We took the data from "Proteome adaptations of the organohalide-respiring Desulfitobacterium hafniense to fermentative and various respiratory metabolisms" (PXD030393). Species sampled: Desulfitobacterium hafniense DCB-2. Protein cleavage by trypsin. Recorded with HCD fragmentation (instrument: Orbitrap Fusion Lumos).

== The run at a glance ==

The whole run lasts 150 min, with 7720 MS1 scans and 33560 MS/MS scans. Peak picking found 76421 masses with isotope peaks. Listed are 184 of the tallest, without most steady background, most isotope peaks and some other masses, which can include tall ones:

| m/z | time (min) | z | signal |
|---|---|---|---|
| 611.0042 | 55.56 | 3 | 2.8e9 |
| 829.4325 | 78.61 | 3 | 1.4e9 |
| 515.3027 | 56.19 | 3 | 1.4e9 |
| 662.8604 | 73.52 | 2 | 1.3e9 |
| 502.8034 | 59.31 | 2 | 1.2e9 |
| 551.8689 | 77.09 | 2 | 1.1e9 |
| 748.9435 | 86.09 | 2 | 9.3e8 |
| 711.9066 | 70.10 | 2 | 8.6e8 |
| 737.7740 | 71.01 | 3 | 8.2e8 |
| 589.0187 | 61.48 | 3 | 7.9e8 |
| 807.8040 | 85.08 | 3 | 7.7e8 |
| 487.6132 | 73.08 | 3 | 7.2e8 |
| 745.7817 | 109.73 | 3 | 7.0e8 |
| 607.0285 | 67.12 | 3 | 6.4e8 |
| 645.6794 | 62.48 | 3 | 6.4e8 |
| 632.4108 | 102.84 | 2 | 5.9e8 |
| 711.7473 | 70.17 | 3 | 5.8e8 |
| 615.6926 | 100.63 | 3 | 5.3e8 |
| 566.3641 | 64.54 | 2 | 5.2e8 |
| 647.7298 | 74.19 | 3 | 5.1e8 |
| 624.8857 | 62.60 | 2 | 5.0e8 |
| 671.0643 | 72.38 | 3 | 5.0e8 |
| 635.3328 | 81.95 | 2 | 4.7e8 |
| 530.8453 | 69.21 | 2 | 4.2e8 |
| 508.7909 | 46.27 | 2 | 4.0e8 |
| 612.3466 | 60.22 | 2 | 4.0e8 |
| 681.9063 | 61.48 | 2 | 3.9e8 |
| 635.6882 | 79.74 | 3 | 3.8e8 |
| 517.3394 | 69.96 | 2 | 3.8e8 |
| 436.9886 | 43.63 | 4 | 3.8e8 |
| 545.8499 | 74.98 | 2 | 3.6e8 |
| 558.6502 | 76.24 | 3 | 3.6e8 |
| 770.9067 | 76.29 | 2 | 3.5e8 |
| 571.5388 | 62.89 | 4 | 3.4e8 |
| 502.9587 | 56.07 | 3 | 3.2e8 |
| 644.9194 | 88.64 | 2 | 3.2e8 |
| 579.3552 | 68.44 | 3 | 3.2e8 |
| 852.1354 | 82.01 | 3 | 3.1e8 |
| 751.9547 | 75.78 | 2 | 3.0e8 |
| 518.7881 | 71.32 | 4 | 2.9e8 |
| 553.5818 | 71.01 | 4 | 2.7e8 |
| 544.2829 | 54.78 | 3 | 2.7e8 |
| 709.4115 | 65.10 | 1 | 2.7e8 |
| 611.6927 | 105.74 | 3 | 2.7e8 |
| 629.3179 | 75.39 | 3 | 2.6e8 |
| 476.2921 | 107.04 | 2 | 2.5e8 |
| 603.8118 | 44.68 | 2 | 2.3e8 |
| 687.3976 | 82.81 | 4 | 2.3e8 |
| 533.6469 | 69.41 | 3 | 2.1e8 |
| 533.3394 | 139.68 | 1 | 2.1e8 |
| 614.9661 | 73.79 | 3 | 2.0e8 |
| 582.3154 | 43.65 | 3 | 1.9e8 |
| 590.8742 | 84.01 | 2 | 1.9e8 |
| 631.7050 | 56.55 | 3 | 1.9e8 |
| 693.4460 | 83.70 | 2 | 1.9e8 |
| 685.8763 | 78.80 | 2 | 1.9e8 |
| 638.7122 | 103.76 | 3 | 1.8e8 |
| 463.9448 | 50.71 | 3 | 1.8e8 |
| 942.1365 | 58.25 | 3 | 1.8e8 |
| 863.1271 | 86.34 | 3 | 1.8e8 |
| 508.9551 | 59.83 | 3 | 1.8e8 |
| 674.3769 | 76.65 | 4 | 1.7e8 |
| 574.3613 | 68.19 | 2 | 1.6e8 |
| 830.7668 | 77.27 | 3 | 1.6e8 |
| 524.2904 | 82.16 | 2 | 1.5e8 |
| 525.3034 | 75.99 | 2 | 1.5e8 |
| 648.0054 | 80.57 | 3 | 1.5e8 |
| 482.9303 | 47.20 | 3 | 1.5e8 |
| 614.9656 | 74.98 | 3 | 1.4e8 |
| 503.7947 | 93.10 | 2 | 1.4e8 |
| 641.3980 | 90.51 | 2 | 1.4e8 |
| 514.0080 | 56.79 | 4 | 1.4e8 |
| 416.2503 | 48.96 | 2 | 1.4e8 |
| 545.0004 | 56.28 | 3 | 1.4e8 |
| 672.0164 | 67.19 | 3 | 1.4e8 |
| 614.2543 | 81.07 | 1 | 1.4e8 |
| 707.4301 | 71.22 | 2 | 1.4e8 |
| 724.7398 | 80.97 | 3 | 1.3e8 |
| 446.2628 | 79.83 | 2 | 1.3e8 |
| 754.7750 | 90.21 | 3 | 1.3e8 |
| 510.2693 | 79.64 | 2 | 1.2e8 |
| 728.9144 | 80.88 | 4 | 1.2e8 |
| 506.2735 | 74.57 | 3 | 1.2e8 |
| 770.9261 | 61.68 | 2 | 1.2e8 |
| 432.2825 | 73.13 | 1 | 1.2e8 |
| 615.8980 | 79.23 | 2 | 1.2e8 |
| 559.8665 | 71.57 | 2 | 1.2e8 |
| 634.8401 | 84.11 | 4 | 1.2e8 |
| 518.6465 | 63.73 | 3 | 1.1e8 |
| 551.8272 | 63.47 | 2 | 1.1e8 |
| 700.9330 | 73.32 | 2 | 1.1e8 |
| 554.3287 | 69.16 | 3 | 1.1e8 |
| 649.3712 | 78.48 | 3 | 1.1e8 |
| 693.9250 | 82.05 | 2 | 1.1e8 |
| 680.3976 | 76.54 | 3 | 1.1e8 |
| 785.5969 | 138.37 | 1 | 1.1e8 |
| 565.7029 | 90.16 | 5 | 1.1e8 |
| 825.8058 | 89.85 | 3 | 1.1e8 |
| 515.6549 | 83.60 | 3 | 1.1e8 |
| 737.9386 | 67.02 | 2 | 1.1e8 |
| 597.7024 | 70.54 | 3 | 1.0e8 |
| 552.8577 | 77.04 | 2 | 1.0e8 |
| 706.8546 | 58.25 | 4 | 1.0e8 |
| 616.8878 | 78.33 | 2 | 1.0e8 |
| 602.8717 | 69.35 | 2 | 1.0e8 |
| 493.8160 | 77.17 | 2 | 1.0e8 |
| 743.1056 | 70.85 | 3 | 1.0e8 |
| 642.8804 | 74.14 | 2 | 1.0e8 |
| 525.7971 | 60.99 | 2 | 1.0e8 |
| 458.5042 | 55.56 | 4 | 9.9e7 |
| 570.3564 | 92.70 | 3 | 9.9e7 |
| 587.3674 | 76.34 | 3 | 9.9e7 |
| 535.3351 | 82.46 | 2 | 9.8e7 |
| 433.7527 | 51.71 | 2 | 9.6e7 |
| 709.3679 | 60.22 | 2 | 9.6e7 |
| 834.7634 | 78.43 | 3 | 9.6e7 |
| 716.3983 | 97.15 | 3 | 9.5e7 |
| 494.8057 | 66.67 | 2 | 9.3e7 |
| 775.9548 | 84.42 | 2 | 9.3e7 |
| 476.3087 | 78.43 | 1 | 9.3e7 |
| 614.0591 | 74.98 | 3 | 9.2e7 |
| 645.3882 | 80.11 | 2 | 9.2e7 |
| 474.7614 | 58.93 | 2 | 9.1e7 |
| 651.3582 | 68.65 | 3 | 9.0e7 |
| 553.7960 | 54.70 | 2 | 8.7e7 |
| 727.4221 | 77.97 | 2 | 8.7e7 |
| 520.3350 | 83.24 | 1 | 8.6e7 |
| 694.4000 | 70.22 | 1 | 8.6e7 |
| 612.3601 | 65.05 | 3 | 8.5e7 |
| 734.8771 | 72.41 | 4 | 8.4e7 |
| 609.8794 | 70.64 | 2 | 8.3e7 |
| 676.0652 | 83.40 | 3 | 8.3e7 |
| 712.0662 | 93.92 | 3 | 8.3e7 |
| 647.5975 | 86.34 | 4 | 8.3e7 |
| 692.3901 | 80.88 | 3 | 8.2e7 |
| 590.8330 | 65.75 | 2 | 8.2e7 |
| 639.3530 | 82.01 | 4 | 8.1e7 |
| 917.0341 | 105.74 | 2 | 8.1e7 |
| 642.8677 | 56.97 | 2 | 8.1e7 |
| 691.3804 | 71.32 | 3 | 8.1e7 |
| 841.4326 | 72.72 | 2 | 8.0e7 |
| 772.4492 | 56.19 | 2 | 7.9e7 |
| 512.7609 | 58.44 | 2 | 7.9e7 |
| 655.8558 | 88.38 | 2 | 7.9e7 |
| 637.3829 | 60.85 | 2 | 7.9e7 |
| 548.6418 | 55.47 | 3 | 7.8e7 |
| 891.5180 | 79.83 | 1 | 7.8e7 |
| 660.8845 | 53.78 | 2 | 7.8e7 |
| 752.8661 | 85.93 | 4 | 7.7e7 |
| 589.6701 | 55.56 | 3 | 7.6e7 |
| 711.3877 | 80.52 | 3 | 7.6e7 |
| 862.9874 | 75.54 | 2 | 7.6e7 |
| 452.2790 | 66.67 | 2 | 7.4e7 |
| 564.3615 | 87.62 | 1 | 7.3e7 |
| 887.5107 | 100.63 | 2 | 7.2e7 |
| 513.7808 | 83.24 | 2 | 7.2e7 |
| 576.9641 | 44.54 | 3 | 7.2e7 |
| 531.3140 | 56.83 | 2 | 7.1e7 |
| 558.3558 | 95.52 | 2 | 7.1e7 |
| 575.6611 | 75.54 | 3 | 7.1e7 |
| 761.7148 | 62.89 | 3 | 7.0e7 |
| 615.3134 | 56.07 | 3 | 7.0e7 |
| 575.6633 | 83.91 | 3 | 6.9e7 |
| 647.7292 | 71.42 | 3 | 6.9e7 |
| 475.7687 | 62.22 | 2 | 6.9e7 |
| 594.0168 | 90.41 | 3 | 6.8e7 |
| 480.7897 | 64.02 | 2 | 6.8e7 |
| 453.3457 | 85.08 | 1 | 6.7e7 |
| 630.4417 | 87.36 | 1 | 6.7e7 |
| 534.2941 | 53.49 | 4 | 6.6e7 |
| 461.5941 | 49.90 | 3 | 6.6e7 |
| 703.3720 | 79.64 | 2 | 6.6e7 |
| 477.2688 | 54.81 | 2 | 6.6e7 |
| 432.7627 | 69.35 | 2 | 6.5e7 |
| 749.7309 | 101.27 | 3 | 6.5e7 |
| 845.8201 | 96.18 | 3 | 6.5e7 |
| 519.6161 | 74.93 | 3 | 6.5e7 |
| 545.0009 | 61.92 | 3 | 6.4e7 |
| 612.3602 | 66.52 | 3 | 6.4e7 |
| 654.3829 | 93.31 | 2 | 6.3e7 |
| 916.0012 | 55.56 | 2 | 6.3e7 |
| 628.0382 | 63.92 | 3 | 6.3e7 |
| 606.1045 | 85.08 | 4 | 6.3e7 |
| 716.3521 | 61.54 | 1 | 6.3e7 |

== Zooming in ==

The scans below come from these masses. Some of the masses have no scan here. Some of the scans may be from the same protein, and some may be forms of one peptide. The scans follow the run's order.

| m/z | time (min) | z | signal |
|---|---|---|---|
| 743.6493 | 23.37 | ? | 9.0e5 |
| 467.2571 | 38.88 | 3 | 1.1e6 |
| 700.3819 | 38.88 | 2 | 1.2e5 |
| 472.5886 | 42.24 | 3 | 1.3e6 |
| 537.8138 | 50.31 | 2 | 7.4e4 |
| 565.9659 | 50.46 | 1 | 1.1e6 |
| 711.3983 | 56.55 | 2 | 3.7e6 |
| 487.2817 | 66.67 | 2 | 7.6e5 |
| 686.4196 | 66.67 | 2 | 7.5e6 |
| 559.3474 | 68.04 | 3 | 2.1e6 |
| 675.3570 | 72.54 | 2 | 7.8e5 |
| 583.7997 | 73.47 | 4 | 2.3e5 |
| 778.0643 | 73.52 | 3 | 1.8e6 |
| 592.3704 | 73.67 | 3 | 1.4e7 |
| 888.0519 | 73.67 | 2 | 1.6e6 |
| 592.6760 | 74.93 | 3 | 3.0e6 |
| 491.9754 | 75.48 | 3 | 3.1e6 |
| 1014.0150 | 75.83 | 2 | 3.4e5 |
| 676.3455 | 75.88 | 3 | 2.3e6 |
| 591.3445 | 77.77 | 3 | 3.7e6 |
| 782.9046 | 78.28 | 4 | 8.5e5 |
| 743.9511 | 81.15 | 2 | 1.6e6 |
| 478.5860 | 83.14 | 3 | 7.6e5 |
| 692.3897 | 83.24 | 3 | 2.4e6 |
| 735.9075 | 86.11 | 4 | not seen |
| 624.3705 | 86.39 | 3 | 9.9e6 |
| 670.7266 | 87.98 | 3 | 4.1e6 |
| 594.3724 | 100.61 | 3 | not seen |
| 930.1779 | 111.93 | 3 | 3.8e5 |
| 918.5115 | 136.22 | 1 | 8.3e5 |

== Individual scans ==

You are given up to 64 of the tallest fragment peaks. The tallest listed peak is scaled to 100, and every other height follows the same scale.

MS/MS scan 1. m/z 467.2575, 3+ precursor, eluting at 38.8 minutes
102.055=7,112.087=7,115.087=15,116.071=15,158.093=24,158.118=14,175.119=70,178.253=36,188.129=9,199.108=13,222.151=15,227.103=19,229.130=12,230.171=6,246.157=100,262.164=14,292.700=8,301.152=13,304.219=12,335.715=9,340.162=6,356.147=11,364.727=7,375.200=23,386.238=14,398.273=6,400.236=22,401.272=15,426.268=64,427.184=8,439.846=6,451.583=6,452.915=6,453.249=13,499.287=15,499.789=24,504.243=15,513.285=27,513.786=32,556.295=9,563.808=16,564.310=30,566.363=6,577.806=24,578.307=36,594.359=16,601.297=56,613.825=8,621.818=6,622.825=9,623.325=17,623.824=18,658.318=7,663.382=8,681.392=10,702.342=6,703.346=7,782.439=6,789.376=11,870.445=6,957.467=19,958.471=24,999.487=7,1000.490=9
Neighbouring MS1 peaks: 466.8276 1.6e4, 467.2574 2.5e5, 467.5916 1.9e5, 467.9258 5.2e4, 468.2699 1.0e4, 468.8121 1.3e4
Identified fragments: 102.06 imm E; 112.09 imm R-NH3; 158.09 y1-NH3; 175.12 y1; 199.11 internal TP; 222.15 b2^2; 227.10 internal PE; 229.13 y2-NH3; 230.17 intact tag; 246.16 y2; 262.16 b3-NH3^2; 301.15 y5^2; 356.15 internal PEE; 375.20 y3; 400.24 b6^2; 426.27 b2-NH3; 427.18 internal PEEA; 504.24 y4; 513.29 b8^2; 513.79 b8^2 isotope; 577.81 b9^2; 594.36 b4-NH3; 601.30 y5; 681.39 b5-NH3; 702.34 y6; 782.44 b6-NH3; 789.38 y7; 957.47 y9
Suggested sequence: (+229.16)-GRPASTPEEAR [very strong]
From: Succinate--CoA ligase (ADP-forming) (Dhaf_3089, B8G051)

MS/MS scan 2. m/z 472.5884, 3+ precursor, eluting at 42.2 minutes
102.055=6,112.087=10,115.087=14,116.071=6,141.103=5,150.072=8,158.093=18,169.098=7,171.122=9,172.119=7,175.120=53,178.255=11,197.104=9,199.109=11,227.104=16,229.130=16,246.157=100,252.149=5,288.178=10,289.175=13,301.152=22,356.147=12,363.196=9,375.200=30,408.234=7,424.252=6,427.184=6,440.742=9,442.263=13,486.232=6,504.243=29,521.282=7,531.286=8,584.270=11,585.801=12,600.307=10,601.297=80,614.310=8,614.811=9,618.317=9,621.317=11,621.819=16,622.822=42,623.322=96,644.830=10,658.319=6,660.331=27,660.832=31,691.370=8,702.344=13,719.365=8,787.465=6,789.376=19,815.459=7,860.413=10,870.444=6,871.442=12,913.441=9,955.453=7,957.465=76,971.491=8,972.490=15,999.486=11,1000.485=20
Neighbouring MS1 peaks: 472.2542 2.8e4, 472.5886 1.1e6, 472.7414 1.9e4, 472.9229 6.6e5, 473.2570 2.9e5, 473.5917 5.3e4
Identified fragments: no assignments
Suggested sequence: none found

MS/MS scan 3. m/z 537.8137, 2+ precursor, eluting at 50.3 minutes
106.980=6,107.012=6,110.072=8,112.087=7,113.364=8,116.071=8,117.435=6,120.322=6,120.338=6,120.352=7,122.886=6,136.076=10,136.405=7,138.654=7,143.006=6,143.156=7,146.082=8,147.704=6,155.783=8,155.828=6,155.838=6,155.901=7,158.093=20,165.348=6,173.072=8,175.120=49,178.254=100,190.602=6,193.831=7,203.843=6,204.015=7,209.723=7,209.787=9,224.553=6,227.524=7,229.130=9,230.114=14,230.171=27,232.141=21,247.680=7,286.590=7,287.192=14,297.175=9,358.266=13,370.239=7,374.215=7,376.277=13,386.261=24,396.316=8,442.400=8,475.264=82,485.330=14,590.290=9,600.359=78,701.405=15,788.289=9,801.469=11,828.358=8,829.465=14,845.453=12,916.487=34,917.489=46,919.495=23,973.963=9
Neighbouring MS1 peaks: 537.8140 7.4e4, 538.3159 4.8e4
Identified fragments: 112.09 imm R-NH3; 158.09 y1-NH3; 175.12 y1; 229.13 y2-NH3; 230.17 intact tag; 287.19 b1; 358.27 a2; 374.22 y3; 386.26 b2; 475.26 y4; 485.33 b3; 590.29 y5; 600.36 b4; 701.41 b5; 801.47 a6; 829.47 b6
Suggested sequence: (+229.16)-GVVDTQAR [very strong]
From: Sulfoacetaldehyde acetyltransferase (Dhaf_4634, B8FXN4)

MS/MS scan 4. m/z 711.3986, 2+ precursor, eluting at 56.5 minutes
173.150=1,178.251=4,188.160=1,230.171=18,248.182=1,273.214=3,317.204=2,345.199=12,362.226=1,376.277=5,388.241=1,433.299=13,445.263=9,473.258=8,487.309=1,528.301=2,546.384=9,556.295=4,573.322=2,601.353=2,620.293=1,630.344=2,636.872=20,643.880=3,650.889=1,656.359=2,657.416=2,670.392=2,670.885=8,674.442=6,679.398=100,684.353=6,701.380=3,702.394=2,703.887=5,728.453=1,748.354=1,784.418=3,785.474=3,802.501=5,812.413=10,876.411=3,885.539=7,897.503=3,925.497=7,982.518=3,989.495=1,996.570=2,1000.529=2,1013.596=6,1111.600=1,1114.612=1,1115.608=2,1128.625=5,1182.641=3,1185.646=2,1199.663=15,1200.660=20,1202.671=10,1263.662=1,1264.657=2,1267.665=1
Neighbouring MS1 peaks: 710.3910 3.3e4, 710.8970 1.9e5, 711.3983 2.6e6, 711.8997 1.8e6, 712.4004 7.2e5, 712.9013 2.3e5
Identified fragments: 230.17 intact tag; 317.20 a1; 345.20 b1; 376.28 y1; 433.30 y2; 445.26 a2; 473.26 b2; 546.38 y3; 556.30 b3-CH4SO; 620.29 b3; 657.42 y4-NH3; 674.44 y4; 679.40 precursor-CH4SO^2; 684.35 b4-CH4SO; 702.39 precursor-H2O^2; 748.35 b4; 785.47 y5-NH3; 802.50 y5; 812.41 b5-CH4SO; 876.41 b5; 885.54 y6-CH4SO; 925.50 b6-CH4SO; 982.52 b7-CH4SO; 989.50 b6; 1013.60 y7-CH4SO
Suggested sequence: (+229.16)-DQM(+15.99)QQLGK(+229.16) [very strong]
From: Tryptophan--tRNA ligase (Dhaf_3426, B8FPL2)

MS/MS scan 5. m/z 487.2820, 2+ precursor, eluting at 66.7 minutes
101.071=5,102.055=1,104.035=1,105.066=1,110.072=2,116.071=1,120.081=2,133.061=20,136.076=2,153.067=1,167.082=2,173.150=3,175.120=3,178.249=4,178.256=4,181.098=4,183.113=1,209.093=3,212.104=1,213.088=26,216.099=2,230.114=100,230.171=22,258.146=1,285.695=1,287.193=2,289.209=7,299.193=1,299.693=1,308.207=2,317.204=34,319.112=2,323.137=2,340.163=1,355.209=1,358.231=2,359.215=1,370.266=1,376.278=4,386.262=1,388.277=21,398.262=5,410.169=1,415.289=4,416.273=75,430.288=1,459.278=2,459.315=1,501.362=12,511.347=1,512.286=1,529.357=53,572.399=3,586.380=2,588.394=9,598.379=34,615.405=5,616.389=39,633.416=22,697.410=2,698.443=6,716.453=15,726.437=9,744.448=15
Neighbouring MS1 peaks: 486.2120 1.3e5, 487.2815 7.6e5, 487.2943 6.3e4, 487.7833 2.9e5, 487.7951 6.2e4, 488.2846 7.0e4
Identified fragments: 101.07 imm Q; 133.06 y1; 212.10 y2-H2O; 213.09 y2-NH3; 216.10 internal SQ; 230.11 y2; 230.17 intact tag; 289.21 a1; 317.20 b1; 340.16 y3-H2O; 388.28 a2; 398.26 b2-H2O; 416.27 b2; 501.36 a3; 511.35 b3-H2O; 529.36 b3; 588.39 a4; 598.38 b4-H2O; 616.39 b4; 716.45 a5; 726.44 b5-H2O; 744.45 b5
Suggested sequence: (+229.16)-SVLSQPN [very strong]
From: Succinate--CoA ligase (ADP-forming) (Dhaf_3089, B8G051)

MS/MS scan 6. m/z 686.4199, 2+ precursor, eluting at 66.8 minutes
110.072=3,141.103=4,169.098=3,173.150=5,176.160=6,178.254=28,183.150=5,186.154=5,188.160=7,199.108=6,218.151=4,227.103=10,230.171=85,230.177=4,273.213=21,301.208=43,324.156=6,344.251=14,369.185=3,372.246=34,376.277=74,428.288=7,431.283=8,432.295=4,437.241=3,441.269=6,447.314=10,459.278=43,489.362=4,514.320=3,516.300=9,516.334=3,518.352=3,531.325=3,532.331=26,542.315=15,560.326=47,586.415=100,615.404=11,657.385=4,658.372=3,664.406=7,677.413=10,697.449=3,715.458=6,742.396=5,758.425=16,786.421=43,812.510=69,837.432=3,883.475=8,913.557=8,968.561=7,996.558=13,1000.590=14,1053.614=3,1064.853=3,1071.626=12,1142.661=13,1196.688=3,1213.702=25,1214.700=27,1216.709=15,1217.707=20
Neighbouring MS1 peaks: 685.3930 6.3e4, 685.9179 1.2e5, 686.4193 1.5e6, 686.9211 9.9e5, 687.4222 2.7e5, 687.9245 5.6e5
Identified fragments: 230.17 intact tag; 273.21 a1; 301.21 b1; 376.28 y1; 489.36 y2; 586.42 y3; 677.41 precursor-H2O^2; 697.45 y5-NH3; 758.43 a6; 786.42 b6; 883.48 b7; 968.56 a8; 996.56 b8; 1053.61 y8-H2O; 1071.63 y8
Suggested sequence: (+229.16)-AEEVGAPLK(+229.16) [very weak]; alternatively (+229.16)-AEEVGPALK(+229.16) [very weak]
Two adjacent residues could be the other way round.

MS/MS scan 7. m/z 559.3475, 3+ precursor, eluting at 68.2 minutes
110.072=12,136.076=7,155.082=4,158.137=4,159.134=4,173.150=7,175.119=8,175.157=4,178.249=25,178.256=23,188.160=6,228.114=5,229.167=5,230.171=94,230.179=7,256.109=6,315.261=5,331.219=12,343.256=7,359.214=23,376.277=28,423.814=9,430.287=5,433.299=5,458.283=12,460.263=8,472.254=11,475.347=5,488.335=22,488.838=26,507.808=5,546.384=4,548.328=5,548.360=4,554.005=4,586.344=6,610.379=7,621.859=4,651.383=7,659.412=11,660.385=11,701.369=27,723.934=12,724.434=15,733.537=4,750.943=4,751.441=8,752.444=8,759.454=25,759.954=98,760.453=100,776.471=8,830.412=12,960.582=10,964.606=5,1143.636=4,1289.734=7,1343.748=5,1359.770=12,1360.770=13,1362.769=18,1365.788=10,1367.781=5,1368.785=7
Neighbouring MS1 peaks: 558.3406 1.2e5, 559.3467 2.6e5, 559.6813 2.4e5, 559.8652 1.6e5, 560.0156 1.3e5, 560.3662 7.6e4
Identified fragments: 230.17 intact tag; 331.22 a1; 359.21 b1; 376.28 y1; 423.81 y3^2; 430.29 a2; 458.28 b2; 488.34 y4^2; 488.84 y4^2 isotope; 586.34 b3; 659.41 y7^2; 701.37 b4; 733.54 y2; 830.41 b5
Suggested sequence: (+229.16)-EVQDELK(+229.16)K(+229.16) [very strong]
From: Fumarylacetoacetate (FAA) hydrolase (Dhaf_1979, B8FRA4)

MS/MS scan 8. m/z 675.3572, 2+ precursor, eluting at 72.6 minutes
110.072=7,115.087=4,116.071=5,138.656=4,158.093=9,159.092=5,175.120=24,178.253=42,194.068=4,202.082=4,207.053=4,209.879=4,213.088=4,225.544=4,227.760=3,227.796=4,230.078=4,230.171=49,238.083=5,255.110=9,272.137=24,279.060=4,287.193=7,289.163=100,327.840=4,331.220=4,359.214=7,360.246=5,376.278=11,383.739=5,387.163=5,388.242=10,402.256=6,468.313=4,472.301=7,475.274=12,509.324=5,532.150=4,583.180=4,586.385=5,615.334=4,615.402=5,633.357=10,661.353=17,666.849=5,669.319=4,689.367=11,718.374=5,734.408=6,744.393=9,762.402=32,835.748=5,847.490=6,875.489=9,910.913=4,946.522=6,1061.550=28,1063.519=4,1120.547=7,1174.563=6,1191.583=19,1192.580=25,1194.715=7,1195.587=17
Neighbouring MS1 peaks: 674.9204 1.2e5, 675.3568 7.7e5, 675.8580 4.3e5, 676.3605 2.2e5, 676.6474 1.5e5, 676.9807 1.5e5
Identified fragments: 158.09 y1-NH3; 159.09 imm W; 175.12 y1; 202.08 internal DN-CO; 230.08 internal DN; 230.17 intact tag; 272.14 y2-NH3; 287.19 b1; 289.16 y2; 360.25 a2; 387.16 y3-NH3; 388.24 b2; 475.27 b3; 633.36 a4; 661.35 b4; 666.85 precursor-NH3^2; 689.37 y6; 734.41 a5; 744.39 b5-H2O; 762.40 b5; 847.49 a6; 875.49 b6; 946.52 b7; 1061.55 b8; 1063.52 y9
Suggested sequence: (+229.16)-GTSWTLADNR [very strong]
From: GerMN domain-containing protein (Dhaf_0896, B8FY72)

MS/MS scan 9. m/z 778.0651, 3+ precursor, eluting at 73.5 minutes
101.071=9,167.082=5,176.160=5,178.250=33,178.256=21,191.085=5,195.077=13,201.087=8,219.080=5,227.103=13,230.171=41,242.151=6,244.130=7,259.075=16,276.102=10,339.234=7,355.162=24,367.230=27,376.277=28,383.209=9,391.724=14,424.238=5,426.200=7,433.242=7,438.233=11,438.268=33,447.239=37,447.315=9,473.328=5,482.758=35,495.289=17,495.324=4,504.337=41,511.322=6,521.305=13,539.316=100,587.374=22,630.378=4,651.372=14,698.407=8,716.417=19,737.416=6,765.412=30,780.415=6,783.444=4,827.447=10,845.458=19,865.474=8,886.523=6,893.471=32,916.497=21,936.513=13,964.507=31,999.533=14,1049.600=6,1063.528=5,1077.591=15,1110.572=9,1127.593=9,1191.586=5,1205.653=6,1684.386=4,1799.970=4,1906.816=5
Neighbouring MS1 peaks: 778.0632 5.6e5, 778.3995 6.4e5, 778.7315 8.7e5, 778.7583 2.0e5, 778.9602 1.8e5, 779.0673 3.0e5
Identified fragments: 101.07 imm Q; 191.09 internal M(+15.99)A-CO; 201.09 internal AE; 219.08 internal M(+15.99)A; 227.10 internal PE; 230.17 intact tag; 242.15 internal IQ; 276.10 internal QM(+15.99); 339.23 a1; 355.16 internal PEQ; 367.23 b1; 376.28 y1; 383.21 b5^2; 426.20 internal PEQA; 438.23 b6-H2O^2; 438.27 b2; 447.24 b6^2; 447.32 y2; 482.76 b7^2; 504.34 y3; 511.32 a3; 521.31 b3-H2O; 539.32 b3; 587.37 y4-CH4SO; 651.37 y4; 716.42 y5-CH4SO; 737.42 a5; 765.41 b5; 780.42 y5; 845.46 y6-CH4SO; 865.47 a6; 893.47 b6; 916.50 y7-CH4SO; 936.51 a7; 964.51 b7; 1049.60 a8; 1063.53 y8-CH4SO; 1077.59 b8; 1191.59 y9-CH4SO; 1205.65 b9
Suggested sequence: (+229.16)-HATPEQAIQM(+15.99)AEEM(+15.99)GAK(+229.16) [very strong]
From: Metallo-beta-lactamase domain-containing protein (Dhaf_0783, B8FWW1)

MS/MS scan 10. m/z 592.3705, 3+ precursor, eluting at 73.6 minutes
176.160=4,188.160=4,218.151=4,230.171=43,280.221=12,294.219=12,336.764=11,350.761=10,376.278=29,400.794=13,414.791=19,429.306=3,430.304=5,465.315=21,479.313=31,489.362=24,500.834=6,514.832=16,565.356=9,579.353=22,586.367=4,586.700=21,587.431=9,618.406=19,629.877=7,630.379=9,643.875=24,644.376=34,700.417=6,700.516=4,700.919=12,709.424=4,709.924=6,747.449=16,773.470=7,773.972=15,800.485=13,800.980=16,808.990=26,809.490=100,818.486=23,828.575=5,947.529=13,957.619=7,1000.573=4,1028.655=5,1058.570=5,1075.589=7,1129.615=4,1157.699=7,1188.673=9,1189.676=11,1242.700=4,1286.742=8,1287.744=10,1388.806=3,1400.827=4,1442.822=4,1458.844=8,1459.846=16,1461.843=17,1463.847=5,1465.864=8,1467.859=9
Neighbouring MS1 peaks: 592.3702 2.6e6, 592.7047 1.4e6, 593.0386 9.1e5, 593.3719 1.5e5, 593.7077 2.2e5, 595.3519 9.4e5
Identified fragments: 230.17 intact tag; 294.22 b1^2; 350.76 b2^2; 376.28 y1; 414.79 b3^2; 479.31 b4^2; 489.36 y2; 514.83 b5^2; 579.35 b6^2; 586.37 precursor-H2O^3; 586.70 precursor-NH3^3; 587.43 b1; 618.41 y3; 643.88 b7^2; 644.38 b7^2 isotope; 700.42 b8^2; 700.52 b2; 747.45 y4; 818.49 y5; 828.58 b3; 947.53 y6; 957.62 b4; 1028.66 b5; 1058.57 y7-NH3; 1075.59 y7; 1157.70 b6; 1188.67 y8; 1189.68 y8 isotope; 1286.74 b7; 1287.74 b7 isotope
Suggested sequence: (+229.16)-K(+229.16)LQEAEELK(+229.16) [very strong]
From: Signal recognition particle receptor FtsY (ftsY, B8FRM3)

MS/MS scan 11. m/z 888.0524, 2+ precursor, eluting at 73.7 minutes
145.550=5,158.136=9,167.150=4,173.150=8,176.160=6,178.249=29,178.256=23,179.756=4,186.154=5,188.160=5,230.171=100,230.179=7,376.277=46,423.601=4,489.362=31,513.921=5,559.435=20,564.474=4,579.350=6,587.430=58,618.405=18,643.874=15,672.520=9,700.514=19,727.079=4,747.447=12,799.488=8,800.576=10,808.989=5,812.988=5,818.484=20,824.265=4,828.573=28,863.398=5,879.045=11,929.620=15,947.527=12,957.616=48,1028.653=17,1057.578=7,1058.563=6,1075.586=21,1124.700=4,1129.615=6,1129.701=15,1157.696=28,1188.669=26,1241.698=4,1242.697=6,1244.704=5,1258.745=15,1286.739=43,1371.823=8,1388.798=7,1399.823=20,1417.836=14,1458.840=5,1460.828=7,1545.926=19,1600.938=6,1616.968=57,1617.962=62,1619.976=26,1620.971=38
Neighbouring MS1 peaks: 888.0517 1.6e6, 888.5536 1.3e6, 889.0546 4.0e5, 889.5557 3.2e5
Same neutral mass as scan 10, at another charge and at about the same time. The peaks in common include that scan's y1, y2, y3, y4, y5, y6, y7 and y8.
Identified fragments: 230.17 intact tag; 376.28 y1; 489.36 y2; 559.44 a1; 579.35 b6^2; 587.43 b1; 618.41 y3; 643.87 b7^2; 672.52 a2; 700.51 b2; 747.45 y4; 800.58 a3; 818.48 y5; 828.57 b3; 879.05 precursor-H2O^2; 929.62 a4; 947.53 y6; 957.62 b4; 1028.65 b5; 1057.58 y7-H2O; 1058.56 y7-NH3; 1075.59 y7; 1129.70 a6; 1157.70 b6; 1188.67 y8; 1258.75 a7; 1286.74 b7; 1371.82 a8; 1399.82 b8
Suggested sequence: (+229.16)-K(+229.16)LQEAEELK(+229.16) [very strong]
From: Signal recognition particle receptor FtsY (ftsY, B8FRM3)

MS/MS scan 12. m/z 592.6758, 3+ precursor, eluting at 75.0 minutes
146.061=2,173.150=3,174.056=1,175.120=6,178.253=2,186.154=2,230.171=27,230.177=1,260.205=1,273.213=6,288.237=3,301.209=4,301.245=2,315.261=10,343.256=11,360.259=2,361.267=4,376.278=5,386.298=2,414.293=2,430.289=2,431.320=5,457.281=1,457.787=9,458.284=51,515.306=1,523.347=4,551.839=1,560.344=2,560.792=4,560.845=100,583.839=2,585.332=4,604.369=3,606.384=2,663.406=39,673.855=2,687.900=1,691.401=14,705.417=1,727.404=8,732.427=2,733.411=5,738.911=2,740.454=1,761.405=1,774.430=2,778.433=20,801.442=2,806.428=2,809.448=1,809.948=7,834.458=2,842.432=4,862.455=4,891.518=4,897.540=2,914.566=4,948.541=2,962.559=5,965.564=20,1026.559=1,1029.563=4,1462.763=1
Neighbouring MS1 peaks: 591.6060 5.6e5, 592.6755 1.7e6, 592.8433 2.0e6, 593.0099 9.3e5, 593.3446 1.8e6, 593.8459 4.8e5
Identified fragments: 175.12 y1; 230.17 intact tag; 273.21 a1; 301.21 b1; 386.30 a2; 414.29 b2; 457.79 y6^2; 604.37 b3; 705.42 a4; 733.41 b4; 834.46 a5; 862.46 b5; 897.54 y6-NH3; 914.57 y6
Suggested sequence: (+229.16)-ALW(+3.99)EEPGK(+229.16)VER [weak]
From: Tryptophan--tRNA ligase (Dhaf_3426, B8FPL2), if the peptide is right

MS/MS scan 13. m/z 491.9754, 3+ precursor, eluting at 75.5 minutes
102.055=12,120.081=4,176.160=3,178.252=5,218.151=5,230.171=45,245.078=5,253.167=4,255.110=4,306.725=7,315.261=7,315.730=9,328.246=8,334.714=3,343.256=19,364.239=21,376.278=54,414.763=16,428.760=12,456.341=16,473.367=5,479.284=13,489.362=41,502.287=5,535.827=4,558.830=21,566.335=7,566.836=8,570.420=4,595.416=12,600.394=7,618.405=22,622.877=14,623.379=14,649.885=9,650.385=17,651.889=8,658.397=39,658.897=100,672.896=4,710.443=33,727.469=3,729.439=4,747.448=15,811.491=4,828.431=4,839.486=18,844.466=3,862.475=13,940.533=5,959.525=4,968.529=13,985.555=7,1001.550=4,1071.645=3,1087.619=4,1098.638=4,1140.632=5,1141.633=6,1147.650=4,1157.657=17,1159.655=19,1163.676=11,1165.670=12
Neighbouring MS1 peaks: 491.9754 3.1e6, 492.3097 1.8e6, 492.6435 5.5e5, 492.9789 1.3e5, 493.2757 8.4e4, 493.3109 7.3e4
Identified fragments: 102.06 imm E; 230.17 intact tag; 245.08 internal DE; 306.73 b3^2; 315.26 a1; 343.26 b1; 364.24 b4^2; 376.28 y1; 428.76 b5^2; 456.34 b2; 489.36 y2; 566.34 y7^2; 566.84 y7^2 isotope; 595.42 b3-NH3; 600.39 y3-H2O; 618.41 y3; 710.44 b4-NH3; 727.47 b4; 729.44 y4-H2O; 747.45 y4; 839.49 b5-NH3; 844.47 y5-H2O; 862.48 y5; 968.53 b6-NH3; 985.56 b6; 1001.55 y6-NH3; 1098.64 b7
Suggested sequence: (+229.16)-LLRDEELK(+229.16) [very strong]
From: Methyl-accepting chemotaxis sensory transducer (Dhaf_4040, B8FT34)

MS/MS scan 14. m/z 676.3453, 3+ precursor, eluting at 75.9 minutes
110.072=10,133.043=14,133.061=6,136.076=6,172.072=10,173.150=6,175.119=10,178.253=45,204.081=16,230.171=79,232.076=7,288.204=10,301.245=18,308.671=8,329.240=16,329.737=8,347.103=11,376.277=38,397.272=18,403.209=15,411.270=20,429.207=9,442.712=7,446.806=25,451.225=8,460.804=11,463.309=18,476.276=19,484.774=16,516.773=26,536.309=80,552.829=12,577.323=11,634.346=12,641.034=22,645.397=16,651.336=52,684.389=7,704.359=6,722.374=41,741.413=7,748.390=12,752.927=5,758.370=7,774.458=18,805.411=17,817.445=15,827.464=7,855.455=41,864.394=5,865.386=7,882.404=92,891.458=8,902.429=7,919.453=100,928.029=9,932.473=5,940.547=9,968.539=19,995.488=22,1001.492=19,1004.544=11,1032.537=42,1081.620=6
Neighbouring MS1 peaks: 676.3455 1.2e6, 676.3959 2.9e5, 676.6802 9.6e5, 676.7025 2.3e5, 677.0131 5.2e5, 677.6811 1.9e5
Identified fragments: 133.04 imm C(cam); 172.07 internal GN; 204.08 internal C(+57.02)A-CO; 230.17 intact tag; 232.08 internal C(+57.02)A; 301.25 a1; 329.24 b1; 347.10 internal C(+57.02)AD; 376.28 y1; 476.28 b2; 536.31 y2; 577.32 b3; 634.35 b4; 651.34 y3; 684.39 b5-CH4SO; 704.36 y4-H2O; 722.37 y4; 741.41 b6-CH4SO; 748.39 b5; 805.41 b6; 855.46 b7-CH4SO; 864.39 y5-H2O; 865.39 y5-NH3; 882.40 y5; 891.46 a7; 902.43 b7-NH3; 919.45 b7; 968.54 b8-CH4SO; 995.49 y6; 1004.54 a8; 1032.54 b8; 1081.62 b9-CH4SO
Suggested sequence: (+229.16)-VM(+15.99)TGNGNLIC(+57.02)ADC(+57.02)K(+229.16) [very strong]
From: Succinate--CoA ligase (ADP-forming) (Dhaf_3089, B8G051)

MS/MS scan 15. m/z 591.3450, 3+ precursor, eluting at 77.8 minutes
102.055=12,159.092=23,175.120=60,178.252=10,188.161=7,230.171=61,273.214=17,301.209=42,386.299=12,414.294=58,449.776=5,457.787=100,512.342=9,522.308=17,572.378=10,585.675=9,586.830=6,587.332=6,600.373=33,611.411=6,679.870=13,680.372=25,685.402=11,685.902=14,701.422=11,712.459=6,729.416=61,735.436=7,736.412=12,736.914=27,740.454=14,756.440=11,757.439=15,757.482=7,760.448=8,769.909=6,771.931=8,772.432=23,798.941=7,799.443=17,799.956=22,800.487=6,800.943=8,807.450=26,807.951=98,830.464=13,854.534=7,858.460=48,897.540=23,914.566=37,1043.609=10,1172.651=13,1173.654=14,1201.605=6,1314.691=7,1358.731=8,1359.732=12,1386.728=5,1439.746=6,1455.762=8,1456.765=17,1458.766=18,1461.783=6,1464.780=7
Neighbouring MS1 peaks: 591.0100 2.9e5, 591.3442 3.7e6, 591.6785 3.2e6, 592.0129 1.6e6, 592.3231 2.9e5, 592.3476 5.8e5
Identified fragments: 102.06 imm E; 159.09 imm W; 175.12 y1; 230.17 intact tag; 273.21 a1; 301.21 b1; 386.30 a2; 414.29 b2; 457.79 y6^2; 512.34 internal PGK(+229.16); 522.31 y7^2; 572.38 a3; 586.83 y8^2; 587.33 y8^2 isotope; 600.37 b3; 611.41 internal PGK(+229.16)V; 679.87 y9^2; 685.40 b8^2; 685.90 b8^2 isotope; 701.42 a4; 729.42 b4; 736.41 y10^2; 740.45 internal PGK(+229.16)VE; 800.49 y5-NH3; 830.46 a5; 858.46 b5; 897.54 y6-NH3; 914.57 y6; 1043.61 y7; 1172.65 y8; 1173.65 y8 isotope; 1358.73 y9; 1359.73 y9 isotope
Suggested sequence: (+229.16)-ALWEEPGK(+229.16)VER [very strong]
From: Tryptophan--tRNA ligase (Dhaf_3426, B8FPL2)

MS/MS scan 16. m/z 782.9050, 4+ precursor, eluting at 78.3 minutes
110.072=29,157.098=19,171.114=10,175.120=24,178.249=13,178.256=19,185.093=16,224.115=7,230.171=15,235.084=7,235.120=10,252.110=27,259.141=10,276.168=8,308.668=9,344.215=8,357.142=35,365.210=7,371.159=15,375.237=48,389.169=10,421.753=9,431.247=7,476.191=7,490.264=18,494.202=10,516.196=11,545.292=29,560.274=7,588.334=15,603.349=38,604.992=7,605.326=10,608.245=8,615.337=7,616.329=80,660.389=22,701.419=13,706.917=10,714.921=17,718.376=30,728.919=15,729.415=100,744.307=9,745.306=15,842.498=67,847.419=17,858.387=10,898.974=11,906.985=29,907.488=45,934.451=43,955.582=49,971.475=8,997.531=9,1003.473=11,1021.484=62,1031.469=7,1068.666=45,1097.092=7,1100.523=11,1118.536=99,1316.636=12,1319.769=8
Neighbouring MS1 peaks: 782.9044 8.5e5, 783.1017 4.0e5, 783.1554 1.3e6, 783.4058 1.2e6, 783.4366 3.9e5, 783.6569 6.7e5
Identified fragments: 110.07 imm H; 157.10 internal PS-CO; 175.12 y1; 185.09 internal PS; 224.12 internal HN-CO; 230.17 intact tag; 235.12 internal HP; 252.11 internal HN; 259.14 y2-NH3; 276.17 y2; 344.22 b1; 357.14 internal PSGD; 371.16 internal GDPT; 375.24 y3; 389.17 internal HNH; 431.25 b2; 490.26 y4; 516.20 internal PSSED; 545.29 b3; 588.33 a4; 603.35 y5; 604.99 b15^3; 605.33 b15^3 isotope; 616.33 b4; 660.39 b10^2; 701.42 a5; 718.38 y6; 728.92 b11^2; 729.42 b5; 842.50 b6; 847.42 y7; 906.99 b15^2; 907.49 b15^2 isotope; 934.45 y8; 955.58 b7; 997.53 b17-NH3^2; 1003.47 y9-H2O; 1021.48 y9; 1068.67 b8; 1100.52 y10-H2O; 1118.54 y10; 1316.64 y12; 1319.77 b10
Suggested sequence: (+229.16)-NSNAIILLHNHPSGDPTPSSEDIDVTR [very strong]
From: UPF0758 protein Dhaf_4352 (Dhaf_4352, B8FVF5)

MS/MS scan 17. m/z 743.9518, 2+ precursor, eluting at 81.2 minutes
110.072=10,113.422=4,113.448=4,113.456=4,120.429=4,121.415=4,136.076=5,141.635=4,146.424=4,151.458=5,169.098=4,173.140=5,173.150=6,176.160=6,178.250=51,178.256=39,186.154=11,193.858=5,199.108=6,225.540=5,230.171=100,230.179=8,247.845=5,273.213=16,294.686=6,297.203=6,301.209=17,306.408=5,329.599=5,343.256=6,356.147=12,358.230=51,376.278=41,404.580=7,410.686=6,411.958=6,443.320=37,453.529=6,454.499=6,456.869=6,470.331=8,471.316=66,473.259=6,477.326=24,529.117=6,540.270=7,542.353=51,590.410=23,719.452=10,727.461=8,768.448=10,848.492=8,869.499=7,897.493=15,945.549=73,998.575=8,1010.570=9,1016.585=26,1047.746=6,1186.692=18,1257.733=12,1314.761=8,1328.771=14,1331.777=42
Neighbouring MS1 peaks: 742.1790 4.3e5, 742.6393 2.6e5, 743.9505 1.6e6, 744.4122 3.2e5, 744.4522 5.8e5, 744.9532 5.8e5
Identified fragments: 169.10 internal AP; 230.17 intact tag; 273.21 a1; 301.21 b1; 356.15 internal PEE; 358.23 b2; 376.28 y1; 443.32 a3; 471.32 b3; 477.33 y2; 542.35 b4; 590.41 y3; 719.45 y4; 768.45 b6; 848.49 y5; 869.50 a7; 897.49 b7; 945.55 y6; 998.58 y7-H2O; 1010.57 b8; 1016.59 y7; 1186.69 y9
Suggested sequence: (+229.16)-AGIAPEELTK(+229.16) [very strong]
From: Succinate--CoA ligase (ADP-forming) (Dhaf_3089, B8G051)

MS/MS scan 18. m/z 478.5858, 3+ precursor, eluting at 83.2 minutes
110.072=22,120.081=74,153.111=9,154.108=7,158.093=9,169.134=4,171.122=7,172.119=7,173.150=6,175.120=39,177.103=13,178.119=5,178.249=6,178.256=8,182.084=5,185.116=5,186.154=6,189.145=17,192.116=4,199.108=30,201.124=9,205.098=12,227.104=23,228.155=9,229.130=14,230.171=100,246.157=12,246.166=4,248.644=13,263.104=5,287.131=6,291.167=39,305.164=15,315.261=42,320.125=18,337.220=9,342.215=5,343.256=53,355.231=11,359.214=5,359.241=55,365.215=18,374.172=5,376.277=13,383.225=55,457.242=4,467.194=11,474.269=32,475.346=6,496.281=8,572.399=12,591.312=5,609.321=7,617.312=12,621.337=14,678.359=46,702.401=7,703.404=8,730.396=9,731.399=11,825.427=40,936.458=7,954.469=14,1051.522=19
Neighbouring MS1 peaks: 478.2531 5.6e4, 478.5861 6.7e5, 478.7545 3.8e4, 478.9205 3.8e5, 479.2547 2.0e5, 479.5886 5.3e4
Identified fragments: 110.07 imm H; 120.08 imm F; 158.09 y1-NH3; 175.12 y1; 177.10 internal FG-CO; 192.12 b1^2; 199.11 internal PE-CO; 205.10 internal FG; 227.10 internal PE; 229.13 y2-NH3; 230.17 intact tag; 246.16 y2; 263.10 internal FD; 305.16 b3^2; 320.13 internal GFD; 342.22 y3-NH3; 355.23 a1; 359.24 y3; 374.17 internal PEF; 383.23 b1; 457.24 y4-NH3; 467.19 internal FGFD; 474.27 y4; 591.31 b3-H2O; 609.32 b3; 621.34 y5; 678.36 y6; 825.43 y7; 936.46 y8-H2O; 954.47 y8; 1051.52 y9
Suggested sequence: (+229.16)-H(+15.99)PEFGFDIAR [strong]
From: Succinate--CoA ligase (ADP-forming) (Dhaf_3089, B8G051)

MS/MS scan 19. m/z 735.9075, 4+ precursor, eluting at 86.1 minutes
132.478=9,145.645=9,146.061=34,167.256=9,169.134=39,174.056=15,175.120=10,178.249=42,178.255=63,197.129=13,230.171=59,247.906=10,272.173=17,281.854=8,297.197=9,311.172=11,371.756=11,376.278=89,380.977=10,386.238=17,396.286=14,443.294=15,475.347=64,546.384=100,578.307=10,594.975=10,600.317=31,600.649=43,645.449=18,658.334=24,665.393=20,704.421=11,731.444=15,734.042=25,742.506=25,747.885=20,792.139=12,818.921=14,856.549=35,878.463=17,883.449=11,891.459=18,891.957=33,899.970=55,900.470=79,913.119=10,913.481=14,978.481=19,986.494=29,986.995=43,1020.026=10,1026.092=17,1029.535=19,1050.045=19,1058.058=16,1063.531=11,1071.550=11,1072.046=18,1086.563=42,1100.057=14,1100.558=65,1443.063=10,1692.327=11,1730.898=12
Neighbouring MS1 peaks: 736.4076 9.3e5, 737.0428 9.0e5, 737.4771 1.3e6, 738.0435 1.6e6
Identified fragments: 230.17 intact tag; 311.17 internal GGPV; 371.76 y5^2; 376.28 y1; 443.29 b2; 475.35 y2; 546.38 y3; 645.45 y4; 742.51 y5; 856.55 y7; 891.46 b15^2; 891.96 b15^2 isotope; 986.49 b16^2; 987.00 b16^2 isotope; 1071.55 b18^2; 1072.05 b18^2 isotope; 1100.06 b19^2
Suggested sequence: (+229.16)-GRPASTPEEAREAAEW(+3.99)IGGPVAVK(+229.16) [weak]
From: Succinate--CoA ligase (ADP-forming) (Dhaf_3089, B8G051), if the peptide is right

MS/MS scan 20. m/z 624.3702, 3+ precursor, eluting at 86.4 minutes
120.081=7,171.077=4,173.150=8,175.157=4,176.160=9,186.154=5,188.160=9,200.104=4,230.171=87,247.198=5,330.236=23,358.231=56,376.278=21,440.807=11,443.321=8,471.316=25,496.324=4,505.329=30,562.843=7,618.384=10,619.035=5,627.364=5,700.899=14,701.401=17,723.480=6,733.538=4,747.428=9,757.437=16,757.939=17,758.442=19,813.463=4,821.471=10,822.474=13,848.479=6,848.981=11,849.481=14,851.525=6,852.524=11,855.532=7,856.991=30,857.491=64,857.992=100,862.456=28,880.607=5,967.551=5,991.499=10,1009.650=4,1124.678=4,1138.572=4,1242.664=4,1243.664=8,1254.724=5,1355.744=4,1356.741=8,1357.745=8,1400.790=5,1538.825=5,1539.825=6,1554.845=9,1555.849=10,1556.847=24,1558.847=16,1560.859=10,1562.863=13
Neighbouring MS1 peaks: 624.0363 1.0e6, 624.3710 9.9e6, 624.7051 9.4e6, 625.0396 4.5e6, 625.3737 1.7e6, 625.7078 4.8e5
Identified fragments: 120.08 imm F; 230.17 intact tag; 330.24 a1; 358.23 b1; 376.28 y1; 440.81 y3^2; 443.32 a2; 471.32 b2; 496.32 y4-H2O^2; 505.33 y4^2; 562.84 y5^2; 618.38 b3; 627.36 y6^2; 700.90 y7^2; 701.40 y7^2 isotope; 733.54 y2; 747.43 b4; 757.44 y8^2; 757.94 y8^2 isotope; 758.44 y8^2 2nd isotope; 862.46 b5; 880.61 y3; 991.50 b6; 1009.65 y4; 1124.68 y5; 1138.57 b7; 1400.79 y7
Suggested sequence: (+229.16)-QIFEDEFK(+229.16)K(+229.16) [very strong]
From: GerMN domain-containing protein (Dhaf_0896, B8FY72)

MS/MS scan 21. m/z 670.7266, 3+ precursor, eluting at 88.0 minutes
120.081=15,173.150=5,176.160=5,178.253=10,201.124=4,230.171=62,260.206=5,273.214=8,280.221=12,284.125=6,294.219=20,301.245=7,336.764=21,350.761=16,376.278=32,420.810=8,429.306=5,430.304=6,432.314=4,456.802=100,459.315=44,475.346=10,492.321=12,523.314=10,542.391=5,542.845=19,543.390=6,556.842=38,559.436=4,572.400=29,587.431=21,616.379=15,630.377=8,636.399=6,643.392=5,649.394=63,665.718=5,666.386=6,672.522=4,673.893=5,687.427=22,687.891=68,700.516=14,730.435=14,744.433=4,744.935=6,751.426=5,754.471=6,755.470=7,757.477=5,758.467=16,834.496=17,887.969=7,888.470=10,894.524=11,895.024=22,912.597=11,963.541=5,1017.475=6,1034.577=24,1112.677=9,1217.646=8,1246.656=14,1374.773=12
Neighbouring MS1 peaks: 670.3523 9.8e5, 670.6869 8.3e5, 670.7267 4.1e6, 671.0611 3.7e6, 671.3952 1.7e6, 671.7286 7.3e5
Identified fragments: 120.08 imm F; 230.17 intact tag; 284.13 internal PDA; 294.22 b1^2; 350.76 b2^2; 376.28 y1; 456.80 b4^2; 459.32 y2-CH4SO; 492.32 b5^2; 523.31 y2; 556.84 b6^2; 559.44 a1; 572.40 y3-CH4SO; 587.43 b1; 630.38 b7^2; 636.40 y3; 649.39 precursor-CH4SO^3; 672.52 a2; 687.43 y4-CH4SO; 687.89 b8^2; 700.52 b2; 744.43 b9^2; 744.94 b9^2 isotope; 751.43 y4; 834.50 y5-CH4SO; 912.60 b4; 963.54 y6-CH4SO; 1034.58 y7-CH4SO; 1112.68 b6; 1246.66 y9-CH4SO; 1374.77 b8
Suggested sequence: (+229.16)-K(+229.16)LPDAEFDIM(+15.99)K(+229.16) [very strong]
From: Transcriptional repressor, CopY family (Dhaf_2877, B8FXI1)

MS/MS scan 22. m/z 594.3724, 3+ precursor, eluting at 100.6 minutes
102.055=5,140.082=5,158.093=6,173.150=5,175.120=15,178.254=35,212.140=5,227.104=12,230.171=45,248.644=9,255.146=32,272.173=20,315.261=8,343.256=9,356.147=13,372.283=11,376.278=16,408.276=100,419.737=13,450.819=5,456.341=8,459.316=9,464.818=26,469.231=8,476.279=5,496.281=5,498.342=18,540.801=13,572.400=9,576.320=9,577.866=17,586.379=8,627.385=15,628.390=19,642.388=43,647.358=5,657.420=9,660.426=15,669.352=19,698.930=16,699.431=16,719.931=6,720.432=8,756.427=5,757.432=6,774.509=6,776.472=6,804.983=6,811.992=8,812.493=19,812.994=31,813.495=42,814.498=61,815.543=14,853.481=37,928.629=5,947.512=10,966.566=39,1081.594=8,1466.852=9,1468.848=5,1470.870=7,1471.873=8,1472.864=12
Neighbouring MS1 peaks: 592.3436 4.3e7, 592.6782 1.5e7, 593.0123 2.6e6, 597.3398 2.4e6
Identified fragments: 102.06 imm E; 158.09 y1-NH3; 175.12 y1; 227.10 internal PE; 230.17 intact tag; 255.15 y2-NH3; 272.17 y2; 315.26 a1; 343.26 b1; 356.15 internal PEE; 408.28 b3^2; 464.82 b4^2; 469.23 internal LPEE; 498.34 y4; 577.87 b6^2; 586.38 internal K(+229.16)DL; 627.39 y5; 642.39 b7^2; 698.93 b8^2; 699.43 b8^2 isotope; 719.93 y10^2; 720.43 y10^2 isotope; 756.43 y6; 815.54 b3; 853.48 y7; 928.63 b4; 966.57 y8; 1081.59 y9
Suggested sequence: (+229.16)-LK(+229.16)DLPEELLPR [very strong]
From: UPF0758 protein Dhaf_4352 (Dhaf_4352, B8FVF5)

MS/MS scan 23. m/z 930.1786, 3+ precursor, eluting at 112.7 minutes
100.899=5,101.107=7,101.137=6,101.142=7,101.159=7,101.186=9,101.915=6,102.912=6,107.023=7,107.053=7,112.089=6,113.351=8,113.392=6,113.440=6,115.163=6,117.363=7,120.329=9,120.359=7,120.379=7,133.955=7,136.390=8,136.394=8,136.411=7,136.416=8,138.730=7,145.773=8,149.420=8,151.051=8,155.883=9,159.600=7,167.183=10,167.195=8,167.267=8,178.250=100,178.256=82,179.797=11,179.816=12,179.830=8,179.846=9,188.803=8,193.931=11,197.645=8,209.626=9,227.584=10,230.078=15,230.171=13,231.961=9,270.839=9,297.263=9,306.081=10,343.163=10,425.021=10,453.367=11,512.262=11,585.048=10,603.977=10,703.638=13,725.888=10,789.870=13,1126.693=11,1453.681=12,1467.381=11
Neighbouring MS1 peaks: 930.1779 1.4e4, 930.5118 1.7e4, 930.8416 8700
Identified fragments: no assignments
Suggested sequence: no reliable match

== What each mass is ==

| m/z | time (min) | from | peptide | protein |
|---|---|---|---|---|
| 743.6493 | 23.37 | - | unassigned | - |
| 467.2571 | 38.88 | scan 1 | (+229.16)-GRPASTPEEAR | Succinate--CoA ligase (ADP-forming) (B8G051) |
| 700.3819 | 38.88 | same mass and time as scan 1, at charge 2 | (+229.16)-GRPASTPEEAR | Succinate--CoA ligase (ADP-forming) (B8G051) |
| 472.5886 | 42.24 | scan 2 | unassigned | - |
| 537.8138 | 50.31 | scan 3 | (+229.16)-GVVDTQAR | Sulfoacetaldehyde acetyltransferase (B8FXN4) |
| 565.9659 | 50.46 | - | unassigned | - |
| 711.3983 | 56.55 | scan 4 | (+229.16)-DQM(+15.99)QQLGK(+229.16) | Tryptophan--tRNA ligase (B8FPL2) |
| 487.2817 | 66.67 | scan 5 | (+229.16)-SVLSQPN | Succinate--CoA ligase (ADP-forming) (B8G051) |
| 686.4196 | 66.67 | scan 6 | (+229.16)-AEEVGAPLK(+229.16) (only a guess) | - |
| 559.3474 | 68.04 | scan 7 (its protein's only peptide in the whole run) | (+229.16)-EVQDELK(+229.16)K(+229.16) | Fumarylacetoacetate (FAA) hydrolase (B8FRA4) (rests on one peptide) |
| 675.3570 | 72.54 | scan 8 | (+229.16)-GTSWTLADNR | GerMN domain-containing protein (B8FY72) |
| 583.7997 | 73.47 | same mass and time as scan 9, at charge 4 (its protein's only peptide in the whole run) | (+229.16)-HATPEQAIQM(+15.99)AEEM(+15.99)GAK(+229.16) | Metallo-beta-lactamase domain-containing protein (B8FWW1) (rests on one peptide) |
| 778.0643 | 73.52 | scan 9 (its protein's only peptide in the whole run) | (+229.16)-HATPEQAIQM(+15.99)AEEM(+15.99)GAK(+229.16) | Metallo-beta-lactamase domain-containing protein (B8FWW1) (rests on one peptide) |
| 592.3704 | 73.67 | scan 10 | (+229.16)-K(+229.16)LQEAEELK(+229.16) | ftsY |
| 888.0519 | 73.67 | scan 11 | (+229.16)-K(+229.16)LQEAEELK(+229.16) | ftsY |
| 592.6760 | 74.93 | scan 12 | (+229.16)-ALW(+3.99)EEPGK(+229.16)VER (only a guess) | Tryptophan--tRNA ligase (B8FPL2), if the peptide is right |
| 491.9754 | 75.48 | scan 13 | (+229.16)-LLRDEELK(+229.16) | Methyl-accepting chemotaxis sensory transducer (B8FT34) |
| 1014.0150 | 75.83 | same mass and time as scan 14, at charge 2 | (+229.16)-VM(+15.99)TGNGNLIC(+57.02)ADC(+57.02)K(+229.16) | Succinate--CoA ligase (ADP-forming) (B8G051) |
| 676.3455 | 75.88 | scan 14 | (+229.16)-VM(+15.99)TGNGNLIC(+57.02)ADC(+57.02)K(+229.16) | Succinate--CoA ligase (ADP-forming) (B8G051) |
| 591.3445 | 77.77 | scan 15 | (+229.16)-ALWEEPGK(+229.16)VER | Tryptophan--tRNA ligase (B8FPL2) |
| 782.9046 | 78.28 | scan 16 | (+229.16)-NSNAIILLHNHPSGDPTPSSEDIDVTR | Dhaf_4352 |
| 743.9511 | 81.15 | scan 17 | (+229.16)-AGIAPEELTK(+229.16) | Succinate--CoA ligase (ADP-forming) (B8G051) |
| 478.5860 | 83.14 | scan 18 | (+229.16)-H(+15.99)PEFGFDIAR | Succinate--CoA ligase (ADP-forming) (B8G051) |
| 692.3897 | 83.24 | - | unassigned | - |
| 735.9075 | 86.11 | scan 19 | (+229.16)-GRPASTPEEAREAAEW(+3.99)IGGPVAVK(+229.16) (only a guess) | Succinate--CoA ligase (ADP-forming) (B8G051), if the peptide is right |
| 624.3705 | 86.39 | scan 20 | (+229.16)-QIFEDEFK(+229.16)K(+229.16) | GerMN domain-containing protein (B8FY72) |
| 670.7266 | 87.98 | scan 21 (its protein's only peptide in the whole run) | (+229.16)-K(+229.16)LPDAEFDIM(+15.99)K(+229.16) | Transcriptional repressor, CopY family (B8FXI1) (rests on one peptide) |
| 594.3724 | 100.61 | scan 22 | (+229.16)-LK(+229.16)DLPEELLPR | Dhaf_4352 |
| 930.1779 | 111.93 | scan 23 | unassigned | - |
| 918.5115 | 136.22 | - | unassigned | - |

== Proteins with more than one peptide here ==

- Scans 1, 5, 14, 17 and 18: 5 peptides of Succinate--CoA ligase (ADP-forming) (Dhaf_3089, B8G051). These scans cover residues 23-33, 159-168, 194-207, 218-227 and 312-318 of its 425 residues. Scan 19 may belong here too.
- Scans 4 and 15: 2 peptides of Tryptophan--tRNA ligase (Dhaf_3426, B8FPL2). These scans cover residues 111-118 and 289-299 of its 326 residues. Scan 12 may belong here too.
- Scans 8 and 20: 2 peptides of GerMN domain-containing protein (Dhaf_0896, B8FY72). These scans cover residues 141-150 and 251-259 of its 356 residues.
- Scans 16 and 22: 2 peptides of UPF0758 protein Dhaf_4352 (Dhaf_4352, B8FVF5). These scans cover residues 6-16 and 168-194 of its 227 residues.